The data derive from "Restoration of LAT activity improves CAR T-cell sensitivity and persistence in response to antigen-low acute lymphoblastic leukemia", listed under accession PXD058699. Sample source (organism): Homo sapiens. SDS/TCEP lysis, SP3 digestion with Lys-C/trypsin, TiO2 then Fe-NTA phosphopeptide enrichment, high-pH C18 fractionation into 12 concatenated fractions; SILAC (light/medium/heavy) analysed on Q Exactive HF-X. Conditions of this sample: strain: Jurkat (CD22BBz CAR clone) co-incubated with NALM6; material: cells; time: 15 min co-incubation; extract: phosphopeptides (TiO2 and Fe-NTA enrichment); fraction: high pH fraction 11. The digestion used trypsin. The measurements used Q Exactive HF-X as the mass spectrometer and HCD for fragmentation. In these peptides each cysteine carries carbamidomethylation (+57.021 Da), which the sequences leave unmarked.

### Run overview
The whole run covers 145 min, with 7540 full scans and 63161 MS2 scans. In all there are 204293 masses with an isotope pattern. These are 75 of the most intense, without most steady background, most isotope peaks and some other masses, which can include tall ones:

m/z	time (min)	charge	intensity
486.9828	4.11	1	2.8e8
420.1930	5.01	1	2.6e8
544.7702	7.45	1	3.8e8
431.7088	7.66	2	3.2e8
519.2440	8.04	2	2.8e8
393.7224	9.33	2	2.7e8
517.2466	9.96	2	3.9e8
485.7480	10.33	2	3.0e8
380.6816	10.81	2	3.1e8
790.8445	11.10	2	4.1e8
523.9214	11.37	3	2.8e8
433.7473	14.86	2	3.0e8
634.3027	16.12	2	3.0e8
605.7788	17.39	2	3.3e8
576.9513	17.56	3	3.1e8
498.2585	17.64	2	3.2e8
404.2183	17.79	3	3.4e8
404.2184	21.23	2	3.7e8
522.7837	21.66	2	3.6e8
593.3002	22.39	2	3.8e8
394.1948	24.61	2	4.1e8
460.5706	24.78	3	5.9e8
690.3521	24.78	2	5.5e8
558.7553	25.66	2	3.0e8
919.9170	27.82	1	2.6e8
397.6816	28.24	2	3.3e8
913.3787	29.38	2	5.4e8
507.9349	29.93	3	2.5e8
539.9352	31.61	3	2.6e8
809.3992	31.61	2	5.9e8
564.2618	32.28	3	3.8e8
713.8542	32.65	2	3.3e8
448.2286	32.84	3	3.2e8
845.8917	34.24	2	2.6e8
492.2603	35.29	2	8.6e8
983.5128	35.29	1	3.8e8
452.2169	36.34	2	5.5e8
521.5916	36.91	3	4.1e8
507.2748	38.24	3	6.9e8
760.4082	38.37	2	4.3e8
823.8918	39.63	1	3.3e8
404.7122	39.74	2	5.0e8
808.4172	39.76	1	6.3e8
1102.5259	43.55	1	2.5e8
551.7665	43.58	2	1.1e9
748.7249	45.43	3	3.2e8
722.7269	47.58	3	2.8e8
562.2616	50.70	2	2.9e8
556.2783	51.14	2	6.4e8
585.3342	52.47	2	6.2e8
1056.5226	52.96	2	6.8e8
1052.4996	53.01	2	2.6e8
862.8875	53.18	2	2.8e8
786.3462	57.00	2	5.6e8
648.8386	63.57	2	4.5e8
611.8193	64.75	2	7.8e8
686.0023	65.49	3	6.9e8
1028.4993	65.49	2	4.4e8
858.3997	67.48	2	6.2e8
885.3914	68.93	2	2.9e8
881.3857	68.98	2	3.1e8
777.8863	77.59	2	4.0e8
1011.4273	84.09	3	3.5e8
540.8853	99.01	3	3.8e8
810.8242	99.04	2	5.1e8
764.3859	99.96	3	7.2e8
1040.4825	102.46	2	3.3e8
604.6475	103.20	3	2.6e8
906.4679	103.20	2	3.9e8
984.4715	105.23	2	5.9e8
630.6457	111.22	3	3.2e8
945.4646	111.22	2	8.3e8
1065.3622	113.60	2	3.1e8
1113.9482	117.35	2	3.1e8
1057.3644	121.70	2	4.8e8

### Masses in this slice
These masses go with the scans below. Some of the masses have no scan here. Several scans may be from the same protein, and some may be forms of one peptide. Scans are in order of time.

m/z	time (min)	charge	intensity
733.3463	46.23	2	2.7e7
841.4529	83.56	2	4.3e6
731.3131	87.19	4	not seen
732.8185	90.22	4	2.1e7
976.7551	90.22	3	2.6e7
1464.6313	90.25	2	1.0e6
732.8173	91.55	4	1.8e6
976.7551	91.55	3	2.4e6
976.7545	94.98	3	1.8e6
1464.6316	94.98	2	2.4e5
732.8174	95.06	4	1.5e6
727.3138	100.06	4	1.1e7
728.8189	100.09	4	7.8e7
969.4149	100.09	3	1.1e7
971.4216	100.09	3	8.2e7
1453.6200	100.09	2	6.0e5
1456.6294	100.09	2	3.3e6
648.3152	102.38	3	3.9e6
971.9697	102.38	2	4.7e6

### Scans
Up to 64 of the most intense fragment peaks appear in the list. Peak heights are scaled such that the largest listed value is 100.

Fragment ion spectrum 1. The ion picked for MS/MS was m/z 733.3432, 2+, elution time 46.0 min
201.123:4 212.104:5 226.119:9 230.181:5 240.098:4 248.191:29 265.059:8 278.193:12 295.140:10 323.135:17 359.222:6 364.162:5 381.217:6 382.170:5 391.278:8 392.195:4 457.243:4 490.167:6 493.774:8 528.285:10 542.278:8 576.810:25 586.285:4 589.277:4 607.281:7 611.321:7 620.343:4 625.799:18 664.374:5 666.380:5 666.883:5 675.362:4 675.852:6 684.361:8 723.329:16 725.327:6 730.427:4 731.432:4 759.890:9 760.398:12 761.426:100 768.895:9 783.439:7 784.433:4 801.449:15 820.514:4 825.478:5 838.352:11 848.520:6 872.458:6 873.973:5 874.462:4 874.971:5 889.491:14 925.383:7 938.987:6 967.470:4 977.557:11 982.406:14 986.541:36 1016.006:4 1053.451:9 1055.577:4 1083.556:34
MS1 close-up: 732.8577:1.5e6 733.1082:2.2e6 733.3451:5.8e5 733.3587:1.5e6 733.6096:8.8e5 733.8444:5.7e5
Interpretation: AGSPS[+79.9663]PQPSGELPR[+6.0201] - 0.99
Explained peaks: y7 = 761.426, y9 = 986.541, y11-H3PO4++ = 576.810, y11++ = 625.799, y8 = 889.491, y2 = 278.193, y10-H3PO4++ = 528.285, b4-H2O = 295.140, internal PQ = 226.119, y9++ = 493.774, precursor-H3PO4++ = 684.361, y3 = 391.278, internal PS[+79.9663] = 265.059, b7-H3PO4 = 607.281, y7++ = 381.217, y8-NH3 = 872.458, b5-H3PO4 = 382.170, y6 = 664.374

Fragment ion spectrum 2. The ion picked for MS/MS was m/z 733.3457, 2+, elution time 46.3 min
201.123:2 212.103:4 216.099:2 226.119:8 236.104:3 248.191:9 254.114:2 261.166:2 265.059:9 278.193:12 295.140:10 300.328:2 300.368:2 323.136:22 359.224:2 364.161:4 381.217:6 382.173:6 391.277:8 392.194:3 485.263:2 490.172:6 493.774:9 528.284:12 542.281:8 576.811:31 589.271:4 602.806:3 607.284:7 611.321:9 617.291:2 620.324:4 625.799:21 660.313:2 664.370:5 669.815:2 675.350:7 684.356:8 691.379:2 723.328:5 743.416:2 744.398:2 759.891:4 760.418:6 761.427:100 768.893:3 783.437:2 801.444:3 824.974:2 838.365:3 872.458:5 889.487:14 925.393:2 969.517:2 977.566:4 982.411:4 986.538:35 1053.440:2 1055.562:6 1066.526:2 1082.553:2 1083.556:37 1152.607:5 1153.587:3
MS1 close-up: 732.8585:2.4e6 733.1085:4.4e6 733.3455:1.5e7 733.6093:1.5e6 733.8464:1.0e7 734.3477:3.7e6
The same precursor as scan 1 and at about the same time. Recurring here: that scan's y3, y6, y7, y7++, y8, y9, y9++ and y11++.
Interpretation: AGSPS[+79.9663]PQPSGELPR[+6.0201] - 0.99
Explained peaks: y7 = 761.427, y9 = 986.538, y11-H3PO4++ = 576.811, y11++ = 625.799, y8 = 889.487, y2 = 278.193, y10-H3PO4++ = 528.284, b4-H2O = 295.140, y9++ = 493.774, internal PS[+79.9663] = 265.059, y3 = 391.277, precursor-H3PO4++ = 684.356, internal PQ = 226.119, b7-H3PO4 = 607.284, y7++ = 381.217, y10-H3PO4 = 1055.562, b5-H3PO4 = 382.173, internal PS[+79.9663]PQ = 490.172, y11-H3PO4 = 1152.607, y6 = 664.370, y8-NH3 = 872.458, y12-H3PO4++ = 620.324, b3 = 216.099, y9-NH3++ = 485.263, y2-NH3 = 261.166, y11-NH3++ = 617.291, y9-NH3 = 969.517, y7-H2O = 743.416, y12-H2O++ = 660.313, y7-NH3 = 744.398

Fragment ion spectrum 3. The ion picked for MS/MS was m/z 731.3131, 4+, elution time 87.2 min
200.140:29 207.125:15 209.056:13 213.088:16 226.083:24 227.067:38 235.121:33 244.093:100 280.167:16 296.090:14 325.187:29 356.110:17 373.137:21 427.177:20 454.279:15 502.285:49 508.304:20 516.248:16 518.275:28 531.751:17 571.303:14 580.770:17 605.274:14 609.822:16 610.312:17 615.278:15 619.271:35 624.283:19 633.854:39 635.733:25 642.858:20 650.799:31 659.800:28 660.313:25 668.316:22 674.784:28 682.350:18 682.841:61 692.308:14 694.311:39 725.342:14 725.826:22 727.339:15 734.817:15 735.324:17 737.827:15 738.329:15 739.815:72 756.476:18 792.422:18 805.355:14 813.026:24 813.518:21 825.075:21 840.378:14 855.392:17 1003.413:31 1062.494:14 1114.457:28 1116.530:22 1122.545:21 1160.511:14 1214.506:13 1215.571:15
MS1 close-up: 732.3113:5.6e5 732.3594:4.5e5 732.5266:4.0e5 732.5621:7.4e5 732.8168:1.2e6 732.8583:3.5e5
Interpretation: DQEPDVHYDFEPHVSANAW[+15.9949]S[+79.9663]PVMR - 0.45; else DQEPDVHYDFEPHVSANAWS[+79.9663]PVM[+15.9949]R - 0.40
Explained peaks, assuming the first: b2 = 244.093, y4 = 502.285, b2-NH3 = 227.067, b2-H2O = 226.083, y10-H3PO4 = 1116.530, y12++ = 725.826, b3 = 373.137, y6-H2O++ = 427.177, b3-NH3 = 356.110, y5-H3PO4 = 571.303, y19-H2O++ = 1160.511, y10 = 1214.506

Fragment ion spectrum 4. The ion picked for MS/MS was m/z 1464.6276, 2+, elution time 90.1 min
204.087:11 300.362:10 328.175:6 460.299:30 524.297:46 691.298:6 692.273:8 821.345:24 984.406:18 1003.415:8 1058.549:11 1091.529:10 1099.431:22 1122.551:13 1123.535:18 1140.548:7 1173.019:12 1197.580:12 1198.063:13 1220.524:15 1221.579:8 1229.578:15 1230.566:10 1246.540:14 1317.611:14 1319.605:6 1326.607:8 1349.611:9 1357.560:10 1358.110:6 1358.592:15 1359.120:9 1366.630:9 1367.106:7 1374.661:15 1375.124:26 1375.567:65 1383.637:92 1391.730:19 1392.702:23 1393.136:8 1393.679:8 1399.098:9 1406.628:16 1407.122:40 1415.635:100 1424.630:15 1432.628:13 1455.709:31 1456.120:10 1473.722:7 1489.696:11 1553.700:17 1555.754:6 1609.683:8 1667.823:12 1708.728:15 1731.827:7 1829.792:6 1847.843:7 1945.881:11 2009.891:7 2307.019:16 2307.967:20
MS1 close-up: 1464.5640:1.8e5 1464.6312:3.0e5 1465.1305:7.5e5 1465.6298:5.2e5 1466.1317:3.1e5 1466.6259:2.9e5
Interpretation: DQEPDVHYDFEPHVSANAWS[+79.9663]PVM[+15.9949]R[+6.0201] - 0.99
Explained peaks: precursor-H3PO4++ = 1415.635, b11 = 1375.567, y4 = 524.297, y23++ = 1407.122, y13-H3PO4 = 1455.709, y4-CH4SO = 460.299, b7 = 821.345, b9 = 1099.431, y19-H3PO4++ = 1123.535, b8 = 984.406, y13 = 1553.700, b20-H3PO4 = 2307.019, b14 = 1708.728, y10 = 1220.524, y21-H3PO4++ = 1229.578, y10-H3PO4 = 1122.551, precursor-CH4SO++ = 1432.628, precursor-NH3++ = 1456.120, b11-H2O = 1357.560, b13 = 1609.683, y15-H3PO4 = 1731.827, y15 = 1829.792, y11 = 1319.605, y5 = 691.298, y2 = 328.175, y23-H3PO4++ = 1358.110

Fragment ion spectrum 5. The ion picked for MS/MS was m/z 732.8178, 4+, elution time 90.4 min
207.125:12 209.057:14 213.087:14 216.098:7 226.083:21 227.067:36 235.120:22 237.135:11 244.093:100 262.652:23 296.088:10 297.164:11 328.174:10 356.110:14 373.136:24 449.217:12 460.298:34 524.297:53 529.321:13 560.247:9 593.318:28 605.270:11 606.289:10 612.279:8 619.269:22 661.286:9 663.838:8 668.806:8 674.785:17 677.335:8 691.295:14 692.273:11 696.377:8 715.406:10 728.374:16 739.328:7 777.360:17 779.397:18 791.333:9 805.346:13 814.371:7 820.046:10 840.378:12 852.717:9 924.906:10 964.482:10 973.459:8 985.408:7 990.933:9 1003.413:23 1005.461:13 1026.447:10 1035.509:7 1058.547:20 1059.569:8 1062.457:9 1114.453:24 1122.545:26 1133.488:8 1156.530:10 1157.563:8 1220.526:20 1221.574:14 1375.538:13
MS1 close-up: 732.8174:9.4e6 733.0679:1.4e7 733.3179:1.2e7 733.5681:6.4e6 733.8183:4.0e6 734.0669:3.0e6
Same neutral mass as scan 4, at another charge and at about the same time. Shared peaks include that scan's b11, y2, y4, y5 and y10.
Interpretation: DQEPDVHYDFEPHVSANAWS[+79.9663]PVM[+15.9949]R[+6.0201] - 0.99
Explained peaks: b2 = 244.093, y4 = 524.297, b2-NH3 = 227.067, y4-CH4SO = 460.298, y5-H3PO4 = 593.318, y10-H3PO4 = 1122.545, b3 = 373.136, y4++ = 262.652, internal PH = 235.120, b2-H2O = 226.083, y10 = 1220.526, y6-H3PO4 = 779.397, y13++ = 777.360, y13-H3PO4++ = 728.374, internal PD = 213.087, b3-NH3 = 356.110, y5 = 691.295, b11 = 1375.538, b13++ = 805.346, y17-H3PO4++ = 1005.461, internal PH-CO = 207.125, internal PDVH = 449.217, internal VH = 237.135, y5-H3PO4++ = 297.164, b18++ = 1026.447, y8-H3PO4 = 964.482, y2 = 328.174, b16-H2O++ = 924.906, y10-CH4SO = 1156.530, y21+++ = 852.717, b17++ = 990.933, y8 = 1062.457, y9 = 1133.488, internal PDVHY = 612.279, a2 = 216.098, y9-H3PO4 = 1035.509

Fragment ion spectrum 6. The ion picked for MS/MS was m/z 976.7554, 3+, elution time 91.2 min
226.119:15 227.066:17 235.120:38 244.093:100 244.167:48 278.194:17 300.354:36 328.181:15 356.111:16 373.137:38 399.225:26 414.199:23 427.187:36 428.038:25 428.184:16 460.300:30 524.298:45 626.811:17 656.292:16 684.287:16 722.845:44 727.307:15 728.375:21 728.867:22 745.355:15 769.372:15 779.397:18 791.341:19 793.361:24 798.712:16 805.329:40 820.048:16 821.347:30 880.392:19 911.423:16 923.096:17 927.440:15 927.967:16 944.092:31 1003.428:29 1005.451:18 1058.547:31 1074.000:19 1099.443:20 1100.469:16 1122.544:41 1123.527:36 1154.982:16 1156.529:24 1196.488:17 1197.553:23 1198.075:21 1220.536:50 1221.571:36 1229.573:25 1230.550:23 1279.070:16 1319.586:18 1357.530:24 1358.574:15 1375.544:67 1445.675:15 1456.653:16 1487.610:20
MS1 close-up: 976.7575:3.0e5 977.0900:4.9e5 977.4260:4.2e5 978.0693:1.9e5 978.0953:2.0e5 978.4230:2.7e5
The same neutral mass as scan 5, in a different charge state. The peaks in common include that scan's b2, b3, b11, b13++, y4 and y10.
Interpretation: DQEPDVHYDFEPHVSANAWS[+79.9663]PVM[+15.9949]R[+6.0201] - 0.99
Explained peaks: b2 = 244.093, b11 = 1375.544, y10 = 1220.536, y4 = 524.298, y10-H3PO4 = 1122.544, b13++ = 805.329, internal PH = 235.120, b3 = 373.137, y19-H3PO4++ = 1123.527, precursor-H3PO4+++ = 944.092, y4-CH4SO = 460.300, b7 = 821.347, y21-H3PO4++ = 1229.573, b11-H2O = 1357.530, y10-CH4SO = 1156.529, y13-H3PO4++ = 728.375, b9 = 1099.443, y18-H3PO4++ = 1074.000, y6-H3PO4 = 779.397, y11 = 1319.586, b2-NH3 = 227.066, b6 = 684.287, a6 = 656.292, y12 = 1456.653, b3-NH3 = 356.111, internal PDVHYD = 727.307

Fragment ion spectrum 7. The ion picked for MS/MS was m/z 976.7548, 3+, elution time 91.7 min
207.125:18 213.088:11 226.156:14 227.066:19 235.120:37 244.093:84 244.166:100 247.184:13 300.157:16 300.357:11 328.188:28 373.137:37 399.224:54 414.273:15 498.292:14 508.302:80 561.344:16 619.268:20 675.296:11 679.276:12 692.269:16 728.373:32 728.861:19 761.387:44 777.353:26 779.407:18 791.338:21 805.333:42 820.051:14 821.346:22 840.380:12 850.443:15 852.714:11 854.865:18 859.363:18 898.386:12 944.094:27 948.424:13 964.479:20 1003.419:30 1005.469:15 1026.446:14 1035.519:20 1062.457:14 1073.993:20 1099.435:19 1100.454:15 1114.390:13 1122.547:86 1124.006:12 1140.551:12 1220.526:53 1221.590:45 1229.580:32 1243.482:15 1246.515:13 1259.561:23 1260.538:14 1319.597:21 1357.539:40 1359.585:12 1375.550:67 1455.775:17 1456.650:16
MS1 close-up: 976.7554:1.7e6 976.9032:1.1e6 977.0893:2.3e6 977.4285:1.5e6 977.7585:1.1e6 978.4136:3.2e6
The same neutral mass as scan 5, in a different charge state. A modification may sit on another residue here, which would move the fragments between the two sites. Shared peaks include that scan's b3, b11, b13++, b18++, y8, y10, y13++ and y21+++.
Interpretation: DQEPDVHYDFEPHVSANAW[+15.9949]S[+79.9663]PVMR[+6.0201] - 0.75; else DQEPDVHYDFEPHVSANAWS[+79.9663]PVM[+15.9949]R[+6.0201] - 0.25
Explained peaks, assuming the first: y10-H3PO4 = 1122.547, b2 = 244.093, y4 = 508.302, b11 = 1375.550, y10 = 1220.526, b13++ = 805.333, b11-H2O = 1357.539, internal PH = 235.120, b3 = 373.137, y21-H3PO4++ = 1229.580, y13-H3PO4++ = 728.373, precursor-H3PO4+++ = 944.094, y13++ = 777.353, b7 = 821.346, y11 = 1319.597, y9-H3PO4 = 1035.519, y18-H3PO4++ = 1073.993, y8-H3PO4 = 964.479, b2-NH3 = 227.066, b9 = 1099.435, b14++ = 854.865, y6-H3PO4 = 779.407, internal PH-CO = 207.125, y6-H2O = 859.363, y12 = 1456.650, y7-H3PO4 = 850.443, y17-H3PO4++ = 1005.469, b18++ = 1026.446, y8 = 1062.457, b10 = 1246.515, y7 = 948.424, b11-H2O++ = 679.276, b15++ = 898.386, internal PD = 213.088, y21+++ = 852.714, y5 = 675.296

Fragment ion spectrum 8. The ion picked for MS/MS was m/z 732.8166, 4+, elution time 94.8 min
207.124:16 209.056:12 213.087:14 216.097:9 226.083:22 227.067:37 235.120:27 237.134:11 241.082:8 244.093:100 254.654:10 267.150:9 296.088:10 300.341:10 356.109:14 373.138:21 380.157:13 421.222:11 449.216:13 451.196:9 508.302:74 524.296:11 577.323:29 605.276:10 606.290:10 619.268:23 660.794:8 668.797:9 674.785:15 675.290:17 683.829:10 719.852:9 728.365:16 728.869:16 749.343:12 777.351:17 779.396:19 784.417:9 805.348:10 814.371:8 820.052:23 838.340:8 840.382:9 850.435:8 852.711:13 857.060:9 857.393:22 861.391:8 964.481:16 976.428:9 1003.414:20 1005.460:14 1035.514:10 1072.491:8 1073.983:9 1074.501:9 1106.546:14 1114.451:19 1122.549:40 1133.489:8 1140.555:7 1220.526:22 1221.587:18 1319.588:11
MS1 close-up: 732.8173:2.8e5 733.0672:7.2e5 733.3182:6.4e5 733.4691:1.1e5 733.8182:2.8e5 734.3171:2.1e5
The same precursor as scan 5, but 4 min later. A modification may sit on another residue here, which would move the fragments between the two sites. Shared peaks include scan 5's b2, b3, y9, y10, y13++ and y21+++.
Interpretation: DQEPDVHYDFEPHVSANAW[+15.9949]S[+79.9663]PVMR[+6.0201] - 0.95
Explained peaks: b2 = 244.093, y4 = 508.302, y10-H3PO4 = 1122.549, b2-NH3 = 227.067, y5-H3PO4 = 577.323, internal PH = 235.120, y10 = 1220.526, b2-H2O = 226.083, b3 = 373.138, y6-H3PO4 = 779.396, y5 = 675.290, y13++ = 777.351, y13-H3PO4++ M+1 = 728.869, y8-H3PO4 = 964.481, internal PH-CO = 207.124, y13-H3PO4++ = 728.365, internal PD = 213.087, b3-NH3 = 356.109, y17-H3PO4++ = 1005.460, internal PDVH = 449.216, y21+++ = 852.711, internal PHVS = 421.222, internal VH = 237.134, y11 = 1319.588, y4++ = 254.654, y9-H3PO4 = 1035.514, y18-H3PO4++ = 1073.983, a2 = 216.097, y9 = 1133.489, y7-H3PO4 = 850.435

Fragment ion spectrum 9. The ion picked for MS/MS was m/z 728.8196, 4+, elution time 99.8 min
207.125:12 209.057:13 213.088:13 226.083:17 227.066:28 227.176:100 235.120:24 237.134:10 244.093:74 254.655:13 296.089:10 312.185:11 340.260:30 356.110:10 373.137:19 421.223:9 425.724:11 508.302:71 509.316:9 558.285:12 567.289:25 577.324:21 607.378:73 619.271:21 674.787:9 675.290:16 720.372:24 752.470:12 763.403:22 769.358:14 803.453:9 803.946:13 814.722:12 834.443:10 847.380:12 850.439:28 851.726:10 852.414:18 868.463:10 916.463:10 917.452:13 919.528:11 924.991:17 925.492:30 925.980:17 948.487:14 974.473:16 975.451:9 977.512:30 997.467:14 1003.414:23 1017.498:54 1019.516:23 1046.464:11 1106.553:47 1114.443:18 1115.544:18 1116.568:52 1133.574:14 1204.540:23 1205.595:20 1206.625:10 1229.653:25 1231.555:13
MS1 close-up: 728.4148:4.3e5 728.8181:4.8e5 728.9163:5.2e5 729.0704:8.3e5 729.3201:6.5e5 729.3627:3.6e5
Against scan 8, this peptide measures about 15.99 Da lighter. Recurring here: that scan's b2, b3, y4 and y4++. Shifted by that mass, divided by the ion's charge: scan 8's y10 to 1204.540, y13++ to 769.358, y21+++ to 847.380.
Interpretation: DQEPDVHYDFEPHVSANAWS[+79.9663]PVMR[+6.0201] - 0.99
Explained peaks: b2 = 244.093, y4 = 508.302, y10-H3PO4 = 1106.553, b2-NH3 = 227.066, y13-H3PO4++ = 720.372, y10 = 1204.540, y9-H3PO4 = 1019.516, y6-H3PO4 = 763.403, y5-H3PO4 = 577.324, b3 = 373.137, y19-H3PO4++ = 1115.544, b2-H2O = 226.083, y17-H3PO4++ = 997.467, y13++ = 769.358, y8-H3PO4 = 948.487, y4++ = 254.655, y21+++ = 847.380, y8 = 1046.464, y2 = 312.185, b3-NH3 = 356.110, y7-H3PO4 = 834.443, internal PHVS = 421.223

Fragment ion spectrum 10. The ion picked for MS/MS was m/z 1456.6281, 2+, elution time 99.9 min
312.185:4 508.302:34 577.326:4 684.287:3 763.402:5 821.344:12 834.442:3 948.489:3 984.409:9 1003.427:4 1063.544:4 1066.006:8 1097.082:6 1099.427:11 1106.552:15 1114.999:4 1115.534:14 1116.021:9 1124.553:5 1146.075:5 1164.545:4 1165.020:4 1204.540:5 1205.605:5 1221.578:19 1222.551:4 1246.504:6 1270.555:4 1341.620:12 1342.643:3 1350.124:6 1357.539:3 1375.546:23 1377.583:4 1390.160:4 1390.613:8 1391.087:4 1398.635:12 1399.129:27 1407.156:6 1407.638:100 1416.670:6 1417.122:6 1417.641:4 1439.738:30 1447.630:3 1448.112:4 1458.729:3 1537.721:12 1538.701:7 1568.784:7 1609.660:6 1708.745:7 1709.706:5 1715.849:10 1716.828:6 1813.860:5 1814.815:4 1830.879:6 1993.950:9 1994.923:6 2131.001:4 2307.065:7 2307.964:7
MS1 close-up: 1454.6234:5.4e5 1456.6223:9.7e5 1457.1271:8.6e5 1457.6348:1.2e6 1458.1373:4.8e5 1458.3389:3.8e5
The same neutral mass as scan 9, in a different charge state and at about the same time. The peaks in common include that scan's y2, y4 and y10.
Interpretation: DQEPDVHYDFEPHVSANAWS[+79.9663]PVMR[+6.0201] - 0.99
Explained peaks: precursor-H3PO4++ = 1407.638, y4 = 508.302, y13-H3PO4 = 1439.738, y23++ = 1399.129, b11 = 1375.546, y21-H3PO4++ = 1221.578, y10-H3PO4 = 1106.552, y19-H3PO4++ = 1115.534, b7 = 821.344, y13 = 1537.721, b9 = 1099.427, y15-H3PO4 = 1715.849, b8 = 984.409, y17-H3PO4 = 1993.950, y18-H3PO4++ = 1066.006, y23-NH3++ = 1390.613, b14 = 1708.745, y14-H3PO4 = 1568.784, b13 = 1609.660, y23-H3PO4++ = 1350.124, y16-H3PO4 = 1830.879, b10 = 1246.504, y10 = 1204.540, y6-H3PO4 = 763.402, y11-H3PO4 = 1205.605, y5-H3PO4 = 577.326, y2 = 312.185, y21++ = 1270.555, y18-H3PO4 = 2131.001, y18++ = 1114.999, precursor-NH3++ = 1448.112, b6 = 684.287, y7-H3PO4 = 834.442, precursor-H2O++ = 1447.630, b11-H2O = 1357.539, y8-H3PO4 = 948.489

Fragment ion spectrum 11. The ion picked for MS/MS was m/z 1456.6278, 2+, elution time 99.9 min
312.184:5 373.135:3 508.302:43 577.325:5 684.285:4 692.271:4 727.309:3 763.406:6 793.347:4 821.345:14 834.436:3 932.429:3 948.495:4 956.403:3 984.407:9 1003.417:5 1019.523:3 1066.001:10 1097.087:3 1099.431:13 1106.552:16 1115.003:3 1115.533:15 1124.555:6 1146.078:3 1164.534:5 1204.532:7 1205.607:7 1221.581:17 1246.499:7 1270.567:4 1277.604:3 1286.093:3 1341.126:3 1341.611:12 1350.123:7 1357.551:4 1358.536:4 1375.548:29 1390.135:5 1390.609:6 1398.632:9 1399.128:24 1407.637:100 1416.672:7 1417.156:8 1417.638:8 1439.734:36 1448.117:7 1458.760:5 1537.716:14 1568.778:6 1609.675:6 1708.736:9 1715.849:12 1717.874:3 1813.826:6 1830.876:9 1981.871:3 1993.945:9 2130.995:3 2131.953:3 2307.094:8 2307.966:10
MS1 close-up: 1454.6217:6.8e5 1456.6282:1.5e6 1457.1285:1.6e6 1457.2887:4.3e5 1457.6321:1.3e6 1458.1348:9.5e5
Same precursor as scan 10 and at about the same time. The peaks in common include scan 10's b14, y2, y4, y10, y13, y18++, y21++ and y23++.
Interpretation: DQEPDVHYDFEPHVSANAWS[+79.9663]PVMR[+6.0201] - 0.99
Explained peaks: precursor-H3PO4++ = 1407.637, y4 = 508.302, y13-H3PO4 = 1439.734, b11 = 1375.548, y23++ = 1399.128, y21-H3PO4++ = 1221.581, y10-H3PO4 = 1106.552, y19-H3PO4++ = 1115.533, y13 = 1537.716, b7 = 821.345, b9 = 1099.431, y15-H3PO4 = 1715.849, y18-H3PO4++ = 1066.001, b8 = 984.407, y17-H3PO4 = 1993.945, b14 = 1708.736, y16-H3PO4 = 1830.876, y23-H3PO4++ = 1350.123, y11-H3PO4 = 1205.607, y10 = 1204.532, precursor-NH3++ = 1448.117, b10 = 1246.499, y23-NH3++ = 1390.609, y14-H3PO4 = 1568.778, y15 = 1813.826, y6-H3PO4 = 763.406, b13 = 1609.675, y2 = 312.184, y5-H3PO4 = 577.325, y19++ = 1164.534, b11-H2O = 1357.551, y21++ = 1270.567, b11-NH3 = 1358.536, a7 = 793.347, y8-H3PO4 = 948.495, b6 = 684.285, y7-H3PO4 = 834.436, y22-H3PO4++ = 1286.093, y9-H3PO4 = 1019.523, y18++ = 1115.003, y7 = 932.429, y16-NH3++ = 956.403, internal PDVHYD = 727.309, b3 = 373.135, y18-H3PO4 = 2130.995

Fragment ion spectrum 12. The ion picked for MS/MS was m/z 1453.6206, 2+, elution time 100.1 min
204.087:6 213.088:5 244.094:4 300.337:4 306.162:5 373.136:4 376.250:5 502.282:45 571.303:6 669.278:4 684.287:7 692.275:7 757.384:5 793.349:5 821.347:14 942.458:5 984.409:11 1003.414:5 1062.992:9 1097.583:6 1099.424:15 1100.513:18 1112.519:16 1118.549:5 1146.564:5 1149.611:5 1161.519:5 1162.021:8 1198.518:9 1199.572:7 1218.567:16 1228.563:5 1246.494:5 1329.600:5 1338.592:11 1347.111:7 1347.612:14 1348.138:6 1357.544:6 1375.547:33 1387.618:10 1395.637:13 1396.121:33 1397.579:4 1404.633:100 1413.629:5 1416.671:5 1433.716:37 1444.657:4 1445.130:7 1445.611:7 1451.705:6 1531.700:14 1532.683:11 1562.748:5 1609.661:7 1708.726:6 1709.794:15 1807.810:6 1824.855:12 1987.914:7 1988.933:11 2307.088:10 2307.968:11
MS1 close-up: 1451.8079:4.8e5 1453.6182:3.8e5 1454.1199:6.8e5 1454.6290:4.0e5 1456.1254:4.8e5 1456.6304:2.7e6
Against scan 11, this peptide measures about 6.01 Da lighter. The peaks in common include that scan's b6, b7, b8, b9, b10, b11, b13 and b14. Shifted by that mass: that scan's y2 to 306.162, y4 to 502.282, y10 to 1198.518, y13 to 1531.700, y15 to 1807.810.
Interpretation: DQEPDVHYDFEPHVSANAWS[+79.9663]PVMR - 0.99
Explained peaks: precursor-H3PO4++ = 1404.633, y4 = 502.282, y13-H3PO4 = 1433.716, y23++ = 1396.121, b11 = 1375.547, y21-H3PO4++ = 1218.567, y19-H3PO4++ = 1112.519, b9 = 1099.424, y23-H3PO4++ M+1 = 1347.612, y13 = 1531.700, b7 = 821.347, y16-H3PO4 = 1824.855, b8 = 984.409, y17-H3PO4 M+1 = 1988.933, y10 = 1198.518, y18-H3PO4++ = 1062.992, y19++ M+1 = 1162.021, y17-H3PO4 = 1987.914, y23-H3PO4++ = 1347.111, b13 = 1609.661, b6 = 684.287, y15 = 1807.810, b11-H2O = 1357.544, b14 = 1708.726, y5-H3PO4 = 571.303, b10 = 1246.494, y2 = 306.162, internal PD = 213.088, y14-H3PO4 = 1562.748, a7 = 793.349, y19++ = 1161.519, y6-H3PO4 = 757.384, y8-H3PO4 = 942.458, b2 = 244.094, b3 = 373.136, y5 = 669.278

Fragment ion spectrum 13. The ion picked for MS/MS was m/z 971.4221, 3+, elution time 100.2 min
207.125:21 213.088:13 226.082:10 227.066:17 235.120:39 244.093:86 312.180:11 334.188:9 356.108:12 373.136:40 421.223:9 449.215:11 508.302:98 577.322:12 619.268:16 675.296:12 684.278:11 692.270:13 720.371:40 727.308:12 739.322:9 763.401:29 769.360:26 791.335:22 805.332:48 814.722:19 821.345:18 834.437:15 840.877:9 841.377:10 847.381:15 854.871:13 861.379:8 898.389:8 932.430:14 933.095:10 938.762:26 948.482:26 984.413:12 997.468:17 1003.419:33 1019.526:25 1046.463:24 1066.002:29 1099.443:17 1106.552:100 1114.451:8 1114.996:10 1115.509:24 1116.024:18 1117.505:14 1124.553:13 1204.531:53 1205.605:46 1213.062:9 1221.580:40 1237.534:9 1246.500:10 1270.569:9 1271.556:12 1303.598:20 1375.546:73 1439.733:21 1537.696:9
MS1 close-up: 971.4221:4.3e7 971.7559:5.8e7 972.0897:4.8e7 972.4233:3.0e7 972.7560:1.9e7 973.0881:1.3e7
The same neutral mass as scan 10, in a different charge state and at about the same time. Recurring here: that scan's b10, b11, y2, y4, y10, y13, y18++ and y21++.
Interpretation: DQEPDVHYDFEPHVSANAWS[+79.9663]PVMR[+6.0201] - 0.99
Explained peaks: y10-H3PO4 = 1106.552, y4 = 508.302, b2 = 244.093, b11 = 1375.546, y10 = 1204.531, b13++ = 805.332, y11-H3PO4 = 1205.605, y21-H3PO4++ = 1221.580, b3 = 373.136, y13-H3PO4++ = 720.371, internal PH = 235.120, y18-H3PO4++ = 1066.002, y6-H3PO4 = 763.401, y8-H3PO4 = 948.482, precursor-H3PO4+++ = 938.762, y13++ = 769.360, y9-H3PO4 = 1019.526, y8 = 1046.463, y13-H3PO4 = 1439.733, internal PH-CO = 207.125, y11 = 1303.598, b7 = 821.345, y17-H3PO4++ = 997.468, b2-NH3 = 227.066, b9 = 1099.443, y7-H3PO4 = 834.437, y21+++ = 847.381, y7 = 932.430, y9 = 1117.505, b14++ = 854.871, internal PD = 213.088, internal PDVHYD = 727.308, b8 = 984.413, y5-H3PO4 = 577.322, b3-NH3 = 356.108, y5 = 675.296, internal PDVH = 449.215, b6 = 684.278, y2 = 312.180, y18++ = 1114.996, b2-H2O = 226.082, b10 = 1246.500, internal PHVS = 421.223, y21++ = 1270.569, internal PHV = 334.188, y13 = 1537.696, y6 = 861.379, b15++ = 898.389

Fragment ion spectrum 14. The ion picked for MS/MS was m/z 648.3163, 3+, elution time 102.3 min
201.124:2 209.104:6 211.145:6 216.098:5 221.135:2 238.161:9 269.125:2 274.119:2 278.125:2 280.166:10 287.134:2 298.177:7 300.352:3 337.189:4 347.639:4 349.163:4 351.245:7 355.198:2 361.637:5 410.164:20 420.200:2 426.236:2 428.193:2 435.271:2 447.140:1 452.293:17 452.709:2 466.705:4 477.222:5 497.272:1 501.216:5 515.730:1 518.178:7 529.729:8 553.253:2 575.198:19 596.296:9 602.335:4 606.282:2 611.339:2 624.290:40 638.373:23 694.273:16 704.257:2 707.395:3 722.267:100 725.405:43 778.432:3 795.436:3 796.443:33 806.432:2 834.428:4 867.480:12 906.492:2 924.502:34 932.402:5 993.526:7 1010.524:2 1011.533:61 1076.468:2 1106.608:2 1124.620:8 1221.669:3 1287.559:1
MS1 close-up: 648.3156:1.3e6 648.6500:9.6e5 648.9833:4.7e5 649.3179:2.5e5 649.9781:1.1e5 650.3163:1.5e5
Interpretation: HAS[+79.9663]AAGFPLSGAASWTLGR[+6.0201] - 0.99
Explained peaks: b7 = 722.267, y10 = 1011.533, y6 = 725.405, b7-H3PO4 = 624.290, y9 = 924.502, y7 = 796.443, y5 = 638.373, b8++ = 410.164, b6 = 575.198, y4 = 452.293, a7 = 694.273, y8 = 867.480, internal PLS-H2O = 280.166, y2 = 238.161, y11 = 1124.620, b11-H2O++ = 529.729, y10-H2O = 993.526, y3 = 351.245, internal PLS = 298.177, b5 = 518.178, b2 = 209.104, internal PL = 211.145, b7++ = 361.637, b6-H3PO4 = 477.222, b9 = 932.402, internal SGA = 216.098, b10-H2O++ = 501.216, b9-H3PO4 = 834.428, b4-H3PO4 = 349.163, y12-H2O++ = 602.335, b9++ = 466.705, y7-H2O = 778.432, y6-H2O = 707.395, y12 = 1221.669, internal PLSGA = 426.236, y12++ = 611.339, y11-H2O = 1106.608, b3-H3PO4 = 278.125, b5-H3PO4 = 420.200, y2-NH3 = 221.135, internal LS = 201.124, y9-H2O = 906.492, internal SGAA = 287.134, y4-NH3 = 435.271, internal SW = 274.119, internal PLSG = 355.198, b11 = 1076.468, b7-H2O = 704.257, b4 = 447.140, b14-H2O = 1287.559, internal PLSGAA = 497.272

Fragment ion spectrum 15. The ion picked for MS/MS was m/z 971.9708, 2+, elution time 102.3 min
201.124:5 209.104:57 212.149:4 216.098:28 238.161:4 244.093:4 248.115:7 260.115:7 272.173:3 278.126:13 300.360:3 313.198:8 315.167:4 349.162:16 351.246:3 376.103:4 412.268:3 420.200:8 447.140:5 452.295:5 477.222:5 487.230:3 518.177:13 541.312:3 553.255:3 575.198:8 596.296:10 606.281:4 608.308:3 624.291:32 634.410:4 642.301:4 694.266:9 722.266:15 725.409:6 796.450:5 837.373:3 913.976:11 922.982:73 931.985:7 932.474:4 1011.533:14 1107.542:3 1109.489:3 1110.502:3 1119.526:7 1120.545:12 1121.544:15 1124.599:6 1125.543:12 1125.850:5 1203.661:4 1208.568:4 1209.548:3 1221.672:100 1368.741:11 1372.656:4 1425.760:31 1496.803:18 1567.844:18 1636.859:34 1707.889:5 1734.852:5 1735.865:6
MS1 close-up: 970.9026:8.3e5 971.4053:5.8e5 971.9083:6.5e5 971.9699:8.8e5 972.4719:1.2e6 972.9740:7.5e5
The same neutral mass as scan 14, at another charge and at about the same time. Shared peaks include that scan's b7, y2, y3, y4, y6, y7, y10 and y12.
Interpretation: HAS[+79.9663]AAGFPLSGAASWTLGR[+6.0201] - 0.99
Explained peaks: y12 = 1221.672, precursor-H3PO4++ = 922.982, b2 = 209.104, y17-H3PO4 = 1636.859, b7-H3PO4 = 624.291, y14 = 1425.760, internal SGA = 216.098, y15 = 1496.803, y16 = 1567.844, b4-H3PO4 = 349.162, b7 = 722.266, b13-H3PO4 M+1 = 1121.544, y10 = 1011.533, b5 = 518.177, b3-H3PO4 = 278.126, b13-H3PO4 = 1120.545, y13 = 1368.741, b6 = 575.198, b5-H3PO4 = 420.200, y17 M+1 = 1735.865, y6 = 725.409, y7 = 796.450, y4 = 452.295, b6-H3PO4 = 477.222, b4 = 447.140, y18-H3PO4 = 1707.889, internal LS = 201.124, y17 = 1734.852, y12-H2O = 1203.661, b3 = 376.103, y2 = 238.161, y3 = 351.246

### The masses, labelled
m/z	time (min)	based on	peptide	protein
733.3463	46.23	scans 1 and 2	AGSPS[+79.9663]PQPSGELPR[+6.0201]	ARHGAP45
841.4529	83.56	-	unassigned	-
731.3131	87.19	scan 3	DQEPDVHYDFEPHVSANAW[+15.9949]S[+79.9663]PVMR (site uncertain)	ARHGAP45
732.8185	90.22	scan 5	DQEPDVHYDFEPHVSANAWS[+79.9663]PVM[+15.9949]R[+6.0201]	ARHGAP45
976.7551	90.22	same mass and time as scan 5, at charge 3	DQEPDVHYDFEPHVSANAWS[+79.9663]PVM[+15.9949]R[+6.0201]	ARHGAP45
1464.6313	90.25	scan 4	DQEPDVHYDFEPHVSANAWS[+79.9663]PVM[+15.9949]R[+6.0201]	ARHGAP45
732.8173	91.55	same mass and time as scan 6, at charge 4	DQEPDVHYDFEPHVSANAWS[+79.9663]PVM[+15.9949]R[+6.0201]	ARHGAP45
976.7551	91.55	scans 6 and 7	DQEPDVHYDFEPHVSANAWS[+79.9663]PVM[+15.9949]R[+6.0201]	ARHGAP45
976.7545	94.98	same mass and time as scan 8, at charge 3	DQEPDVHYDFEPHVSANAW[+15.9949]S[+79.9663]PVMR[+6.0201]	ARHGAP45
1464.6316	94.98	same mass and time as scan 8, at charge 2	DQEPDVHYDFEPHVSANAW[+15.9949]S[+79.9663]PVMR[+6.0201]	ARHGAP45
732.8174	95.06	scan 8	DQEPDVHYDFEPHVSANAW[+15.9949]S[+79.9663]PVMR[+6.0201]	ARHGAP45
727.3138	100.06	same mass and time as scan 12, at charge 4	DQEPDVHYDFEPHVSANAWS[+79.9663]PVMR	ARHGAP45
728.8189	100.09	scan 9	DQEPDVHYDFEPHVSANAWS[+79.9663]PVMR[+6.0201]	ARHGAP45
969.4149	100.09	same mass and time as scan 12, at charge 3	DQEPDVHYDFEPHVSANAWS[+79.9663]PVMR	ARHGAP45
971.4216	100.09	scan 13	DQEPDVHYDFEPHVSANAWS[+79.9663]PVMR[+6.0201]	ARHGAP45
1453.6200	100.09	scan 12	DQEPDVHYDFEPHVSANAWS[+79.9663]PVMR	ARHGAP45
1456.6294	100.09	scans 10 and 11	DQEPDVHYDFEPHVSANAWS[+79.9663]PVMR[+6.0201]	ARHGAP45
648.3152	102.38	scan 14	HAS[+79.9663]AAGFPLSGAASWTLGR[+6.0201]	ARHGAP45
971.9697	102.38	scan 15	HAS[+79.9663]AAGFPLSGAASWTLGR[+6.0201]	ARHGAP45

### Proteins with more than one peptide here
- Scans 1, 2, 3, 4, 5, 6, 7, 8, 9, 10, 11, 12, 13, 14 and 15: 3 peptides of Rho GTPase-activating protein 45 (ARHGAP45, Q92619). These scans cover residues 21-34, 71-89 and 550-573 of its 1136 residues.